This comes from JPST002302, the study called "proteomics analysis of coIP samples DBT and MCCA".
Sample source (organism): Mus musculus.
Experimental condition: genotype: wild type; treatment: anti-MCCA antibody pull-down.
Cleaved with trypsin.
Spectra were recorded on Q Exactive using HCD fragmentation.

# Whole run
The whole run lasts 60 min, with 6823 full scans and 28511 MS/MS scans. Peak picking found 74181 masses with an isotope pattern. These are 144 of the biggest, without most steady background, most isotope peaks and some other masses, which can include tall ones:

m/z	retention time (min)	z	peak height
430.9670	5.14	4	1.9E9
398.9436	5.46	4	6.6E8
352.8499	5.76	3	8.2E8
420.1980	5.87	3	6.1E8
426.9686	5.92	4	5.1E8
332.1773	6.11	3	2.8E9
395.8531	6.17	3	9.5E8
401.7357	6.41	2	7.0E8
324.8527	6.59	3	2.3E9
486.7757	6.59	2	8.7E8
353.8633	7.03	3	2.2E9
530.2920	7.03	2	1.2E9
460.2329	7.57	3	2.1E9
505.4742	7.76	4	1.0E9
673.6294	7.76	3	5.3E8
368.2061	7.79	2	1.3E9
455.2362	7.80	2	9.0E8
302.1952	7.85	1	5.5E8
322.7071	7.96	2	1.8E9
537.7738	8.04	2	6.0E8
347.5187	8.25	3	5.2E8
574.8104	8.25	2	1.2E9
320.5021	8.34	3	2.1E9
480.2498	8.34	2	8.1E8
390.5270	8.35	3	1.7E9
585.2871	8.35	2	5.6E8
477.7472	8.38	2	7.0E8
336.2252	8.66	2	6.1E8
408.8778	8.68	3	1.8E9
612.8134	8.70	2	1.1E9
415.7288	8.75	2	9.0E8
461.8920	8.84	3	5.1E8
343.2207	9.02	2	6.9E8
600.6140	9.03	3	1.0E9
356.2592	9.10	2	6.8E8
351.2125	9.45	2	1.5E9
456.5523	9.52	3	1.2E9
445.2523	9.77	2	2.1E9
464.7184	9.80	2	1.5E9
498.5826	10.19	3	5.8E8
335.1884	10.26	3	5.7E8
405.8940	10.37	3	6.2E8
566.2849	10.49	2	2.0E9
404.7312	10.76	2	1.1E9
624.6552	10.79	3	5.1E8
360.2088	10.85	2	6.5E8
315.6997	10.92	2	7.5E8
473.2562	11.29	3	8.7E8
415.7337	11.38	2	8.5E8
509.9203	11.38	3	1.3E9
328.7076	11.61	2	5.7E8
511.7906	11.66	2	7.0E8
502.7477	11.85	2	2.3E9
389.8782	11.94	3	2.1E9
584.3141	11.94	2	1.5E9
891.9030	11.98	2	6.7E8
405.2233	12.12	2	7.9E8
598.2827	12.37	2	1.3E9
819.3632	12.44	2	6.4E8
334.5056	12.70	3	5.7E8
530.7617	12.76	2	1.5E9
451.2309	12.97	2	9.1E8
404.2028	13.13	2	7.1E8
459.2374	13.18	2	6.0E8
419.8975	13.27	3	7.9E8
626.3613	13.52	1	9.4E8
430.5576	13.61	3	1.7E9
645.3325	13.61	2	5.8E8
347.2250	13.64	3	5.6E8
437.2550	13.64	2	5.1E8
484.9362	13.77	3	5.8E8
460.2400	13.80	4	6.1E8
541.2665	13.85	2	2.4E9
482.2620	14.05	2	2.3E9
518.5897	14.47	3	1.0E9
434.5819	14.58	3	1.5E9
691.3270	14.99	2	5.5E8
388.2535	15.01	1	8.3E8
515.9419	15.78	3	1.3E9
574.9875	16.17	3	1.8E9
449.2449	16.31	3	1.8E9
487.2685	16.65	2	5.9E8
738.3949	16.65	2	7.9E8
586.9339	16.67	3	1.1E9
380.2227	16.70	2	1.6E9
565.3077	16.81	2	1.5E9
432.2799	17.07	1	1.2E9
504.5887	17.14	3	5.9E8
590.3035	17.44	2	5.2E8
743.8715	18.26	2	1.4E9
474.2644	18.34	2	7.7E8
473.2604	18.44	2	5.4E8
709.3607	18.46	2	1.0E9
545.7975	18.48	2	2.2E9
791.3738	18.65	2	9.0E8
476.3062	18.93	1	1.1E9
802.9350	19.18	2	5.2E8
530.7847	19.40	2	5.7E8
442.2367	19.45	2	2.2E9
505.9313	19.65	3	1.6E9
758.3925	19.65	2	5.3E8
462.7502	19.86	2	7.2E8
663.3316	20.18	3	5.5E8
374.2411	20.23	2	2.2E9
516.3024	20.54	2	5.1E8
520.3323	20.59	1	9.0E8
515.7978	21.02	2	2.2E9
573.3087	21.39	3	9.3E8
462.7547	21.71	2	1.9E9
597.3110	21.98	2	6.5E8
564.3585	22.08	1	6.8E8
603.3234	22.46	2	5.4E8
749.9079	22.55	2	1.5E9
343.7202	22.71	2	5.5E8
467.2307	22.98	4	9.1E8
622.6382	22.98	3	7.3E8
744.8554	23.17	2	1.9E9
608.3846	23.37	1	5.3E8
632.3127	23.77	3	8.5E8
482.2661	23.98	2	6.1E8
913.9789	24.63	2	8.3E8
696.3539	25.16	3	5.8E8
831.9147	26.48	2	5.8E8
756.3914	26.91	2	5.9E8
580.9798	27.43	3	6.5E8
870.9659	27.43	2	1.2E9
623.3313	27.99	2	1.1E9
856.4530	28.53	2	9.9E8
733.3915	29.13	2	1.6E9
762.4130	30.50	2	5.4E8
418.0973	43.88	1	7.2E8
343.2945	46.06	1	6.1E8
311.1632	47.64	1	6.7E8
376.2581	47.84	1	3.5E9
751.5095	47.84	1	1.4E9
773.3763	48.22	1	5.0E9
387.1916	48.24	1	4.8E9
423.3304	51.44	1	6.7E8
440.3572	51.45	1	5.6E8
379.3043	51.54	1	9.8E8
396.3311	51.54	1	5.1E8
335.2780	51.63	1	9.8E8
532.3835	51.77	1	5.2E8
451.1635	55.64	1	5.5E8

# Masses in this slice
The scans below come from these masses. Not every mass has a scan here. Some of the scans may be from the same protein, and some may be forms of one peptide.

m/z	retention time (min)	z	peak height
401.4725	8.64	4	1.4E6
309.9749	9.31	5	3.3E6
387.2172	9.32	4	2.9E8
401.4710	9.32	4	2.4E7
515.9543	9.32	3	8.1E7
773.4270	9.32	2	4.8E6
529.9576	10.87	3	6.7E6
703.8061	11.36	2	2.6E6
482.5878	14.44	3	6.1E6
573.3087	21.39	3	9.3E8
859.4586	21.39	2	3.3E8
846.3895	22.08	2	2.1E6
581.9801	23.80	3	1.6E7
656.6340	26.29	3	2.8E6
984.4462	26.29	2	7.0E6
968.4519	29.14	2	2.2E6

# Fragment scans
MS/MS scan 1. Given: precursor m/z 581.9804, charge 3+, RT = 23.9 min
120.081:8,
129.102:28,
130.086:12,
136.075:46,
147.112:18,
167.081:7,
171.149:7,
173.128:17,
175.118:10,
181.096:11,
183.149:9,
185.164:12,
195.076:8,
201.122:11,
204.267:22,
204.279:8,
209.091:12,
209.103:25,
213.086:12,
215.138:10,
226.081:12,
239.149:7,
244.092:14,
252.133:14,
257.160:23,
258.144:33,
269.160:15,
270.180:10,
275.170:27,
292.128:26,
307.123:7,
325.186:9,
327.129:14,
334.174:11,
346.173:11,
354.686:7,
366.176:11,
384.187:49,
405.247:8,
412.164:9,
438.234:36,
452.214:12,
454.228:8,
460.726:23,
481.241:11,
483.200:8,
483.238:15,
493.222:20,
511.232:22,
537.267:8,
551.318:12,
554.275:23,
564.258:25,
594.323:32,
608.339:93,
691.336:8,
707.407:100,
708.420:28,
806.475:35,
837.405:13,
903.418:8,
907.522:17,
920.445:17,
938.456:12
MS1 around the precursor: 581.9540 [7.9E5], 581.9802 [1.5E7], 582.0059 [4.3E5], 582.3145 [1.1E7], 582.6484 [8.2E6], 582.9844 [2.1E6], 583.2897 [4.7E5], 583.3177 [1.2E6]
Assignment: (+26)-NKDPLNETVVGLYQK (prob. 0.85)
From: Myosin-6 (Myh6, Q02566) (or a close relative)
Peaks accounted for: {"y6": 707.407, "y5": 608.339, "b3": 384.187, "immonium Y": 136.075, "y3": 438.234, "y7": 806.475, "y2-17": 258.144, "b5": 594.323, "y1-18": 129.102, "y2": 275.170, "internal YQ": 292.128, "y2-18": 257.160, "b8-18^2": 460.726, "y1": 147.112, "y8": 907.522, "b8-18": 920.445, "internal TV-28": 173.128, "b2": 269.160, "internal NE": 244.092, "b2-17": 252.133, "b7": 837.405, "internal NE-18": 226.081, "y1-17": 130.086, "internal DP": 213.086, "y4": 551.318, "b8": 938.456, "b4": 481.241, "internal GLY": 334.174, "b6-17^2": 346.173, "b3-18": 366.176, "internal TV": 201.122, "internal VGL": 270.180, "internal PLN": 325.186, "b6-17": 691.336, "internal PLNE": 454.228, "b6^2": 354.686}

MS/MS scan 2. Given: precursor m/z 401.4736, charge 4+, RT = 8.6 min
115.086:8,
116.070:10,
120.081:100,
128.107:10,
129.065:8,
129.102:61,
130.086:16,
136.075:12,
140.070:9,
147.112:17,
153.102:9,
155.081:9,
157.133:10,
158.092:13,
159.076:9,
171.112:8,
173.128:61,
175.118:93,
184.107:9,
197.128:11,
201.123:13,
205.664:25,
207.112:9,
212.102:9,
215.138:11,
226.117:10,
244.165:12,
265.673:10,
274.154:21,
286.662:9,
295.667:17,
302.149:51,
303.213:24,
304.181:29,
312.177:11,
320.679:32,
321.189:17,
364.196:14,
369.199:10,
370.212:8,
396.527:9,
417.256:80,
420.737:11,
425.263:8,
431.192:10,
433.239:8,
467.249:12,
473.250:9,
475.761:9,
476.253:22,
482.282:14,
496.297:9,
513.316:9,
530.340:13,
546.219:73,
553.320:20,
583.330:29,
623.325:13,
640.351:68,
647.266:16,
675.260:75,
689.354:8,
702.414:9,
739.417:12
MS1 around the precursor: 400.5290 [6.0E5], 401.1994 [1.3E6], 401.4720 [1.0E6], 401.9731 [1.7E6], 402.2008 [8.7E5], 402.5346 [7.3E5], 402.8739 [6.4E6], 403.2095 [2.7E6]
Assignment: KKGSSFQTVSALH(cam)R (prob. 0.70)
From: Myosin-6 (Myh6, Q02566) (or a close relative), if the peptide is right
Peaks accounted for: {"immonium F": 120.081, "y1": 175.118, "y5": 640.351, "b2^2": 129.102, "y5^2": 320.679, "y8-17^2": 476.253, "y4": 553.320, "y3": 482.282, "y1-17": 158.092, "y5-17": 623.325, "y6": 739.417, "y7^2": 420.737, "y2": 369.199, "y8-18^2": 475.761, "y6^2": 370.212}

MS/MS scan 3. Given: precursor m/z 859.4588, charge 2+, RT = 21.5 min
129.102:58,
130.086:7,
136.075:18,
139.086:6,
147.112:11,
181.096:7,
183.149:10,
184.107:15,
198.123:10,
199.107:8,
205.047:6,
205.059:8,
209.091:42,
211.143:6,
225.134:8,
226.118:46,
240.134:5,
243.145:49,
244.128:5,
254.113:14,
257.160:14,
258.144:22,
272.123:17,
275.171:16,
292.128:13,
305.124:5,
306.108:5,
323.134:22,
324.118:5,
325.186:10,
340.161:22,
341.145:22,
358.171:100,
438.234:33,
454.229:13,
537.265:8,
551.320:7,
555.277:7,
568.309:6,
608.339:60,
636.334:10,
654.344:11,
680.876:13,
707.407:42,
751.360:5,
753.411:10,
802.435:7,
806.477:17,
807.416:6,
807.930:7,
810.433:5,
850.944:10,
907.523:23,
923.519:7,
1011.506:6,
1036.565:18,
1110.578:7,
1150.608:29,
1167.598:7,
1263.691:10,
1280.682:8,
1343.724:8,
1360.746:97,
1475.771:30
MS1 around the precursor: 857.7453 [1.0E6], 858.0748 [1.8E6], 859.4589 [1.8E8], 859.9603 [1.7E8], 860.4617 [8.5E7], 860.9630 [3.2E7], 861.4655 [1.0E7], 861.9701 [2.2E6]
Compared with scan 1, the neutral mass is about 26.02 Da lighter. Recurring here: that scan's y1, y2, y3, y4, y5, y6, y7 and y8. Shifted by that mass: that scan's b2 to 243.145, b3 to 358.171, b5 to 568.309.
Assignment: NKDPLNETVVGLYQK (prob. 0.99)
From: Myosin-6 (Myh6, Q02566) (or a close relative)
Peaks accounted for: {"b3": 358.171, "y12": 1360.746, "y5": 608.339, "y1-18": 129.102, "b2": 243.145, "b2-17": 226.118, "y6": 707.407, "y3": 438.234, "y13": 1475.771, "y10": 1150.608, "y8": 907.523, "b3-17": 341.145, "b3-18": 340.161, "y2-17": 258.144, "y9": 1036.565, "immonium Y": 136.075, "y7": 806.477, "y2": 275.171, "y2-18": 257.160, "internal PLNE": 454.229, "y12^2": 680.876, "internal YQ": 292.128, "y1": 147.112, "internal PLNETV": 654.344, "p-17^2": 850.944, "internal PL-28": 183.149, "y11": 1263.691, "internal PLN": 325.186, "b12": 1280.682, "b2-18": 225.134, "y12-17": 1343.724, "y14^2": 802.435, "y4": 551.320, "internal PLNET": 555.277, "b10": 1110.578, "y1-17": 130.086, "b11": 1167.598, "b5": 568.309, "internal PL": 211.143, "b9": 1011.506, "internal KD": 244.128}

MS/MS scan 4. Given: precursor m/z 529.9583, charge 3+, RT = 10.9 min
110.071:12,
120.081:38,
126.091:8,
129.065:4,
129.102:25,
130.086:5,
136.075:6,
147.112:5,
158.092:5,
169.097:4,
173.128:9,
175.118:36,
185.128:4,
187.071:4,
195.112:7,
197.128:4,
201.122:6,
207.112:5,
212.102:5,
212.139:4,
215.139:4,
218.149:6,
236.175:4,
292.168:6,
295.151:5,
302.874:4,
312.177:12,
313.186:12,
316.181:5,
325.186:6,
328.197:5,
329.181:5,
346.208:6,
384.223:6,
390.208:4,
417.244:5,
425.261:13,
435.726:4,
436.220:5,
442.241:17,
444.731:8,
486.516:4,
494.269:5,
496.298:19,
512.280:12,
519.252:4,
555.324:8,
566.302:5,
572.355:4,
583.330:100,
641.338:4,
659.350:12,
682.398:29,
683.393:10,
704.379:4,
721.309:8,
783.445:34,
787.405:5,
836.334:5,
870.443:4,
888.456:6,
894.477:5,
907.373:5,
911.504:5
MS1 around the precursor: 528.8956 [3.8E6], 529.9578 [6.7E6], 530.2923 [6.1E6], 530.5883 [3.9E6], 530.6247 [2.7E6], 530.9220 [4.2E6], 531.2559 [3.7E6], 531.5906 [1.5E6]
Assignment: KK(ac)GSSFQTVSALHR (prob. 0.30); else (ac)-KKGSSFQTVSALHR (prob. 0.25)
These differ only in where the modification sits.
From: Myosin-6 (Myh6, Q02566) (or a close relative), if the peptide is right
Fragments explained for the leading candidate: {"y5": 583.330, "immonium F": 120.081, "y1": 175.118, "y7": 783.445, "y6": 682.398, "y4": 496.298, "y3": 425.261, "immonium H": 110.071, "b6-18": 659.350, "b5-18": 512.280, "y2": 312.177, "internal TV-28": 173.128, "immonium K(ac)-17": 126.091, "b8-18^2": 444.731, "y5^2": 292.168, "b8-18": 888.456, "internal TV": 201.122, "y5-17": 566.302, "y8": 911.504, "b7-18": 787.405, "internal QTV": 329.181, "y2-17": 295.151, "y8-17": 894.477, "b9-18^2": 494.269, "y1-17": 158.092, "internal AL": 185.128}

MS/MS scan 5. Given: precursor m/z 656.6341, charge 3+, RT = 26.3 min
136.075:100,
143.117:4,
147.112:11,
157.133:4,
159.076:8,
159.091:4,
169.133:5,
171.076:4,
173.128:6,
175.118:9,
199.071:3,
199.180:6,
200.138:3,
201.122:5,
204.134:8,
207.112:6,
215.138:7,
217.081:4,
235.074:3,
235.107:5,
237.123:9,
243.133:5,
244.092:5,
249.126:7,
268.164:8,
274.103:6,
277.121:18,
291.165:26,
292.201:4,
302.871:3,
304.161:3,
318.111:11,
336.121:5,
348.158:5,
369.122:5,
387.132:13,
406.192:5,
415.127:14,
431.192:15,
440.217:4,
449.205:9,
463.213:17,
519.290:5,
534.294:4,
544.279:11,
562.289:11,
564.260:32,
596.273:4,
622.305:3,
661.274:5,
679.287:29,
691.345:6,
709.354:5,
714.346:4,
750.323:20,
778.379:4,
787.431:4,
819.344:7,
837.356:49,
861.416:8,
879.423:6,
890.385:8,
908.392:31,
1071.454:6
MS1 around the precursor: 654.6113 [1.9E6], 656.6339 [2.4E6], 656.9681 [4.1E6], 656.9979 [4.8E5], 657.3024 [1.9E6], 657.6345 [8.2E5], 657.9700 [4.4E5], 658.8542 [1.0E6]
Assignment: LM(diox)ATLFSTYASADTGDSGK (prob. 0.85)
From: Myosin-6 (Myh6, Q02566)
Peaks accounted for: {"immonium Y": 136.075, "y9": 837.356, "y6": 564.260, "y10": 908.392, "y7": 679.287, "y3": 291.165, "y8": 750.323, "b2": 277.121, "y5": 463.213, "b4-18": 431.192, "b5-18": 544.279, "y1": 147.112, "b5": 562.289, "internal M(diox)AT-18": 318.111, "b4": 449.205, "y2": 204.134, "internal AS": 159.076, "y10-18": 890.385, "a2": 249.126, "internal TL": 215.138, "y9-18": 819.344, "b6-18": 691.345, "internal SAD": 274.103, "internal FS-28": 207.112, "y11": 1071.454, "b8-18": 879.423, "internal FS": 235.107, "b6": 709.354, "b3": 348.158, "y4": 406.192, "internal M(diox)AT": 336.121, "y7-18": 661.274, "internal DT": 217.081, "b7-18": 778.379, "a5": 534.294, "internal M(diox)A": 235.074, "internal DT-18": 199.071}

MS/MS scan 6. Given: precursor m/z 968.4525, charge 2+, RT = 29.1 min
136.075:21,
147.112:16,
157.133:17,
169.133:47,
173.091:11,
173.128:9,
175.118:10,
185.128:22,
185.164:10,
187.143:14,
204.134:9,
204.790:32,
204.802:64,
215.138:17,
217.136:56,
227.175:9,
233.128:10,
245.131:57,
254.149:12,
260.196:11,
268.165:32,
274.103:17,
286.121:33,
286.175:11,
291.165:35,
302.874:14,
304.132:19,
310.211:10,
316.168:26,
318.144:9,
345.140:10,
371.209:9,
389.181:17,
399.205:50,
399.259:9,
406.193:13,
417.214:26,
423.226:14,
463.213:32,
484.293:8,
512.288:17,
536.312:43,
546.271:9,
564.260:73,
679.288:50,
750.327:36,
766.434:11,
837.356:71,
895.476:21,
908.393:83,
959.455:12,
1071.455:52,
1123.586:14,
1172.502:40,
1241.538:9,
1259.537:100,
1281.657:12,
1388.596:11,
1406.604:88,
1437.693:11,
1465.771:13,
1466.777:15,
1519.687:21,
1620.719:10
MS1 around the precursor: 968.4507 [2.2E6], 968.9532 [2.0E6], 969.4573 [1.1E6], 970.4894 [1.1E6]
Compared with scan 5, this peptide measures about 31.99 Da lighter. The peaks in common include that scan's y4, y5, y6, y7, y8, y9, y10 and y11. Moved by the same mass: that scan's b2 to 245.131, b3 to 316.168, b4 to 417.214.
Assignment: LMATLFSTYASADTGDSGK (prob. 0.99)
From: Myosin-6 (Myh6, Q02566)
Peaks accounted for: {"y13": 1259.537, "y14": 1406.604, "y10": 908.393, "y6": 564.260, "y9": 837.356, "b2": 245.131, "a2": 217.136, "y11": 1071.455, "y7": 679.288, "b4-18": 399.205, "y12": 1172.502, "y8": 750.327, "y3": 291.165, "internal MAT-18": 286.121, "y5": 463.213, "internal ATL-18": 268.165, "b3": 316.168, "b4": 417.214, "immonium Y": 136.075, "y15": 1519.687, "internal MAT": 304.132, "b5-18": 512.288, "internal TL": 215.138, "internal SAD": 274.103, "y1": 147.112, "internal TL-28": 187.143, "y4": 406.193, "internal AT": 173.091, "y14-18": 1388.596, "internal ATL": 286.175, "internal ASAD": 345.140, "y2": 204.134}

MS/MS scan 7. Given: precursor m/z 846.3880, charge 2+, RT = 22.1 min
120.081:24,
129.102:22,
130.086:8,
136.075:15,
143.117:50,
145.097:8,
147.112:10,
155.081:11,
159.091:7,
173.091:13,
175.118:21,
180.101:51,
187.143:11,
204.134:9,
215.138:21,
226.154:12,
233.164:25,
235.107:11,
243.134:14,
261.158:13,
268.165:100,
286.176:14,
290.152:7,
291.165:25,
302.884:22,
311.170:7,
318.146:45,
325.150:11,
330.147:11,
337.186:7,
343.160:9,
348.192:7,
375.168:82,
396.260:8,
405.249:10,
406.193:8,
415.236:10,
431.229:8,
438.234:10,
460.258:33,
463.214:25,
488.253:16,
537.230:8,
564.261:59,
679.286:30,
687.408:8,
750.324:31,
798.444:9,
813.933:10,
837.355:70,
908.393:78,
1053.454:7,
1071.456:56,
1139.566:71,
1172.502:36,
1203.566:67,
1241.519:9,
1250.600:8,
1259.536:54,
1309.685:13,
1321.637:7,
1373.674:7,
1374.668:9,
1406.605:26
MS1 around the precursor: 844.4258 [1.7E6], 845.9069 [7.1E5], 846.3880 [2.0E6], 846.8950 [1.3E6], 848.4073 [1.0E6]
Compared with scan 6, the neutral mass is about 244.13 Da lighter. Shared peaks include that scan's y7, y8, y9, y10, y11, y12, y13 and y14. Shifted by that mass: that scan's b4 to 173.091 (b2 here).
Assignment: ATLFSTYASADTGDSGK (prob. 0.99)
From: Myosin-6 (Myh6, Q02566)
Peaks accounted for: {"b3-18": 268.165, "y10": 908.393, "y9": 837.355, "y6": 564.261, "y11": 1071.456, "y13": 1259.536, "y12": 1172.502, "y8": 750.324, "y7": 679.286, "y14": 1406.605, "y5": 463.214, "y3": 291.165, "internal LF-28": 233.164, "immonium F": 120.081, "y1-18": 129.102, "internal TL": 215.138, "immonium Y": 136.075, "b3": 286.176, "internal LF": 261.158, "b2": 173.091, "b2-18": 155.081, "internal TL-28": 187.143, "internal FS": 235.107, "b4-18": 415.236, "y1": 147.112, "y13-18": 1241.519, "y2": 204.134, "a2": 145.097, "y1-17": 130.086, "y4": 406.193, "internal LFS": 348.192, "y11-18": 1053.454}

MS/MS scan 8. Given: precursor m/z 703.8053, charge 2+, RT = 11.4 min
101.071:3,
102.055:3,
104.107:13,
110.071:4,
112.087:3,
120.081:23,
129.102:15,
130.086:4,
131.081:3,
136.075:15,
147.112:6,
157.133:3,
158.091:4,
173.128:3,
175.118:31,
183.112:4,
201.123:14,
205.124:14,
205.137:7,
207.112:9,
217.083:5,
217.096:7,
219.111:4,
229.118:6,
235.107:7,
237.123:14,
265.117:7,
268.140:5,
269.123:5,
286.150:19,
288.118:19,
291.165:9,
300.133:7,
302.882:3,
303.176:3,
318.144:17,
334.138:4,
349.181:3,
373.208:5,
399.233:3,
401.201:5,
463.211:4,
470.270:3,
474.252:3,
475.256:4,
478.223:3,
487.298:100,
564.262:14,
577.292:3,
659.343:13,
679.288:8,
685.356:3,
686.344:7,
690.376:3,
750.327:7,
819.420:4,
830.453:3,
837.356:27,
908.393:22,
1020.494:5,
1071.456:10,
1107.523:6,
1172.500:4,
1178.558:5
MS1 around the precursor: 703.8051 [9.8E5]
Against scan 7, the neutral mass is about 285.17 Da lighter. Shared peaks include scan 7's y5, y6, y7, y8, y9, y10, y11 and y12.
Assignment: FSTYASADTGDSGK (prob. 0.99)
From: Myosin-6 (Myh6, Q02566)
Peaks accounted for: {"y9": 837.356, "immonium F": 120.081, "y10": 908.393, "internal ADT": 288.118, "b3-18": 318.144, "immonium Y": 136.075, "y1-18": 129.102, "y6": 564.262, "y11": 1071.456, "y3": 291.165, "a2": 207.112, "y7": 679.288, "b2-18": 217.096, "y8": 750.327, "b2": 235.107, "y1": 147.112, "y12": 1172.500, "y5": 463.211, "y1-17": 130.086}

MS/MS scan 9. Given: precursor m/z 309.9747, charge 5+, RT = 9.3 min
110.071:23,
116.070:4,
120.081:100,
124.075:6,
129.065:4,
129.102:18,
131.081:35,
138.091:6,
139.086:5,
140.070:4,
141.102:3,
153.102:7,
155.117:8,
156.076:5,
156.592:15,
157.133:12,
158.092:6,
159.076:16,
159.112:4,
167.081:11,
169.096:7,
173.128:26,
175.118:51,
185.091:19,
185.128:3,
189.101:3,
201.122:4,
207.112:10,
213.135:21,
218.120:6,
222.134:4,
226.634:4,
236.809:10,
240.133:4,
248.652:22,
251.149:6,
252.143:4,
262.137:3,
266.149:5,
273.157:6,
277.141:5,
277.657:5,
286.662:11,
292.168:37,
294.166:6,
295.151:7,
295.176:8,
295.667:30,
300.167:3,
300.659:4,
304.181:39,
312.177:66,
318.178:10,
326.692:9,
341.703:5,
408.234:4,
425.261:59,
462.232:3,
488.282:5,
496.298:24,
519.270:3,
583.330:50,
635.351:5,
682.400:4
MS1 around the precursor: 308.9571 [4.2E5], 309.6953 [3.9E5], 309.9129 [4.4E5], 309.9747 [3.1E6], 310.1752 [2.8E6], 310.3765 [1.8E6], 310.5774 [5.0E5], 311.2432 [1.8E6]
Assignment: KKGSSFQTVSALHR (prob. 0.99)
From: Myosin-6 (Myh6, Q02566) (or a close relative)
Peaks accounted for: {"immonium F": 120.081, "y2": 312.177, "y3": 425.261, "y1": 175.118, "y5": 583.330, "y5^2": 292.168, "internal SA-28": 131.081, "internal TV-28": 173.128, "y4": 496.298, "immonium H": 110.071, "y4^2": 248.652, "y3^2": 213.135, "b2^2": 129.102, "internal SA": 159.076, "y2^2": 156.592, "internal AL-28": 157.133, "b6^2": 318.178, "y2-17": 295.151, "y2-18": 294.166, "internal KGS": 273.157, "internal LH": 251.149, "y1-17": 158.092, "b6": 635.351, "b5": 488.282, "y6^2": 341.703, "y3-17": 408.234, "y6": 682.400, "internal TV": 201.122, "internal AL": 185.128}

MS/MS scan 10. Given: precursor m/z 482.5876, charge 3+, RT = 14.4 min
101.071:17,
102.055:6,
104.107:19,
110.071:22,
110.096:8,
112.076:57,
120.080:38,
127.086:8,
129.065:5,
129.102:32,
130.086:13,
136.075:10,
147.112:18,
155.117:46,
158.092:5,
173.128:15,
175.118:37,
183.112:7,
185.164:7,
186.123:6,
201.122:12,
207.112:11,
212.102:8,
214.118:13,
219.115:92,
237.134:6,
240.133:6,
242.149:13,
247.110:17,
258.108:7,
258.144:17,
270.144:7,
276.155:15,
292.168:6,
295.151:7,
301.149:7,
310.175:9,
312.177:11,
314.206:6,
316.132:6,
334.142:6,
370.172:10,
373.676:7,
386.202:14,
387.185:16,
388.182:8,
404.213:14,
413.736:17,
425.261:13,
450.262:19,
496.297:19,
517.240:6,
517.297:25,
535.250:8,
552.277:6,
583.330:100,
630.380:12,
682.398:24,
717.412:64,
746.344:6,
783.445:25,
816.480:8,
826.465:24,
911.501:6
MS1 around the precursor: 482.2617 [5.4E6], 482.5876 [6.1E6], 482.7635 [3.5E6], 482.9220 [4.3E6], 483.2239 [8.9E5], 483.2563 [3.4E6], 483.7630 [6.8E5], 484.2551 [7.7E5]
Relative to scan 9, this peptide measures about 100.10 Da lighter. Recurring here: that scan's y1, y2, y3, y4, y5, y5^2 and y6. Shifted by that mass: that scan's b5 to 388.182 (b4 here), b6 to 535.250 (b5 here).
Assignment: KGS(fo)SFQTVSALHR (prob. 0.55); else (fo)-KGSSFQTVSALHR (prob. 0.10); else K(fo)GSSFQTVSALHR (prob. 0.10); else KGSS(fo)FQTVSALHR (prob. 0.10)
These differ only in where the modification sits.
From: Myosin-6 (Myh6, Q02566) (or a close relative)
Fragments explained for the leading candidate: {"y5": 583.330, "immonium F": 120.080, "y1": 175.118, "y7": 783.445, "y6": 682.398, "immonium H": 110.071, "y4": 496.297, "internal VSA": 258.144, "immonium Q": 101.071, "y3": 425.261, "y2": 312.177, "b4-18": 370.172, "b4": 388.182, "b5": 535.250, "b7-18^2": 373.676, "b3": 301.149, "y2-17": 295.151, "b7-18": 746.344, "b5-18": 517.240, "b2": 186.123, "internal VSA-18": 240.133, "y8": 911.501, "y5^2": 292.168, "y1-17": 158.092}

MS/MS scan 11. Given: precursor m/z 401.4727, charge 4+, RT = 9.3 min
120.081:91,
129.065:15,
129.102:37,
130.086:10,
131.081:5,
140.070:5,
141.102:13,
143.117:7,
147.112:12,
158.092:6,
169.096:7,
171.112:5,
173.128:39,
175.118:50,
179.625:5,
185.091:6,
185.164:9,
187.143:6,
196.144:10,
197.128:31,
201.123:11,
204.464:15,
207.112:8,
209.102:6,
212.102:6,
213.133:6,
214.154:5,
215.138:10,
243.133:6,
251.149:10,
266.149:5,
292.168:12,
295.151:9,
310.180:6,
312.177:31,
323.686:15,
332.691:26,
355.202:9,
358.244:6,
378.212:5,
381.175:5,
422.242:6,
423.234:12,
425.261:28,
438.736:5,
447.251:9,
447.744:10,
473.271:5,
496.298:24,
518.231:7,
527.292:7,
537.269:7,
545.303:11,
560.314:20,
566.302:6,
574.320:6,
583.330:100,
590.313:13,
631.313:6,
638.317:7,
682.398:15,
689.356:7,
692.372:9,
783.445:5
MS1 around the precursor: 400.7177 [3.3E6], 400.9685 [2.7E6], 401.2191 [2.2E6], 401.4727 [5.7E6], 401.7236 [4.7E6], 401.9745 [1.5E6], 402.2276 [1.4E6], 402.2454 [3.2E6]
Relative to scan 9, this peptide measures about 57.02 Da heavier. Recurring here: scan 9's y1, y2, y3, y3^2, y4, y5, y5^2 and y6. Moved by the same mass: that scan's b5 to 545.303, b6 to 692.372.
Assignment: KK(cam)GSSFQTVSALHR (prob. 0.65); else K(cam)KGSSFQTVSALHR (prob. 0.05)
These differ only in where the modification sits.
From: Myosin-6 (Myh6, Q02566) (or a close relative), if the peptide is right
Fragments explained for the leading candidate: {"y5": 583.330, "immonium F": 120.081, "y1": 175.118, "internal TV-28": 173.128, "y2": 312.177, "y3": 425.261, "y4": 496.298, "y6": 682.398, "y5^2": 292.168, "b5": 545.303, "internal TV": 201.123, "y8-17^2": 447.744, "internal LH": 251.149, "y8-18^2": 447.251, "b6": 692.372, "y2-17": 295.151, "b5-18": 527.292, "y1-17": 158.092, "y5-17": 566.302, "y3^2": 213.133, "y7": 783.445}

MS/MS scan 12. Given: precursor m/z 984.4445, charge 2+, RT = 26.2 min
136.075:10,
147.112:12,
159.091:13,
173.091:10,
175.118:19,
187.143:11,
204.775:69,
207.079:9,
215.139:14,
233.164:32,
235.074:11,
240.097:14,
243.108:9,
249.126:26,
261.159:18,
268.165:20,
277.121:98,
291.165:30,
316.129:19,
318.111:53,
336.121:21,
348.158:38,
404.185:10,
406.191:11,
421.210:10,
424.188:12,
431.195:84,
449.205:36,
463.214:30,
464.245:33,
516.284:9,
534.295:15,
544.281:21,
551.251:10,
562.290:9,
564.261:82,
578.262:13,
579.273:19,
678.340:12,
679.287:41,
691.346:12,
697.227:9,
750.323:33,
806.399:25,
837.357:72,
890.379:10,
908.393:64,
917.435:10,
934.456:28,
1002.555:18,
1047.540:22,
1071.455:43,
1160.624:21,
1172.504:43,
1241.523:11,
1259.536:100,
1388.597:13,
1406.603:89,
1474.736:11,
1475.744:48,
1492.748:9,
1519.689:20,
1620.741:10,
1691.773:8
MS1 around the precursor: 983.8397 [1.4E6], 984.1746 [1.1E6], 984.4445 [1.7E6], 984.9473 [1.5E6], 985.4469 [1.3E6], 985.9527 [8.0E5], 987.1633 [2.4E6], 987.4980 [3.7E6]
The same neutral mass as scan 5, at another charge and at about the same time. Recurring here: scan 5's y4, y5, y6, y7, y8, y9, y10 and y11.
Assignment: LM(diox)ATLFSTYASADTGDSGK (prob. 0.90)
From: Myosin-6 (Myh6, Q02566)
Peaks accounted for: {"y13": 1259.536, "b2": 277.121, "y14": 1406.603, "b4-18": 431.195, "y6": 564.261, "y9": 837.357, "y10": 908.393, "internal M(diox)AT-18": 318.111, "y12": 1172.504, "y11": 1071.455, "y7": 679.287, "b3": 348.158, "b4": 449.205, "y8": 750.323, "internal LF-28": 233.164, "y5": 463.214, "y3": 291.165, "a2": 249.126, "b5-18": 544.281, "internal M(diox)AT": 336.121, "y15": 1519.689, "internal LF": 261.159, "a5": 534.295, "internal TL": 215.139, "y14-18": 1388.597, "y1": 147.112, "b6-18": 691.346, "y4": 406.191, "internal TL-28": 187.143, "internal M(diox)A": 235.074, "y13-18": 1241.523, "y10-18": 890.379, "a4": 421.210, "y16": 1620.741, "immonium Y": 136.075, "internal AT": 173.091, "internal M(diox)A-28": 207.079, "b5": 562.290, "y17": 1691.773}

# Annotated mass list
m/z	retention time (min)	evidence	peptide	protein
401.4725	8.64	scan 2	KKGSSFQTVSALH(cam)R (uncertain)	Myh6 (or a close relative), if the peptide is right
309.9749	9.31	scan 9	KKGSSFQTVSALHR	Myh6 (or a close relative)
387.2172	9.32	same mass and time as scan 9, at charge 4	KKGSSFQTVSALHR	Myh6 (or a close relative)
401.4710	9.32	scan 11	KK(cam)GSSFQTVSALHR (uncertain)	Myh6 (or a close relative), if the peptide is right
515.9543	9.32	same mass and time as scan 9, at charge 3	KKGSSFQTVSALHR	Myh6 (or a close relative)
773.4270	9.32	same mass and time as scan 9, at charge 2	KKGSSFQTVSALHR	Myh6 (or a close relative)
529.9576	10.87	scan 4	KK(ac)GSSFQTVSALHR (only a guess)	Myh6 (or a close relative), if the peptide is right
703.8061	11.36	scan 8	FSTYASADTGDSGK	Myh6
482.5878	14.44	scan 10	KGS(fo)SFQTVSALHR (site uncertain)	Myh6 (or a close relative)
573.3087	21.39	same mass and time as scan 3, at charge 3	NKDPLNETVVGLYQK	Myh6 (or a close relative)
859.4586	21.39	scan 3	NKDPLNETVVGLYQK	Myh6 (or a close relative)
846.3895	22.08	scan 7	ATLFSTYASADTGDSGK	Myh6
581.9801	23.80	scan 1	(+26)-NKDPLNETVVGLYQK	Myh6 (or a close relative)
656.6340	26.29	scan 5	LM(diox)ATLFSTYASADTGDSGK	Myh6
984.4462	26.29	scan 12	LM(diox)ATLFSTYASADTGDSGK	Myh6
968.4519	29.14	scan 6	LMATLFSTYASADTGDSGK	Myh6

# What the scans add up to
- Scans 1, 3, 5, 6, 7, 8, 9, 10 and 12: 6 peptides of Myosin-6 (Myh6, Q02566). These scans cover residues 598-612, 617-635 and 641-654 of its 1938 residues. 3 of the peptides could also come from a close relative. Scans 2, 4 and 11 may belong here too.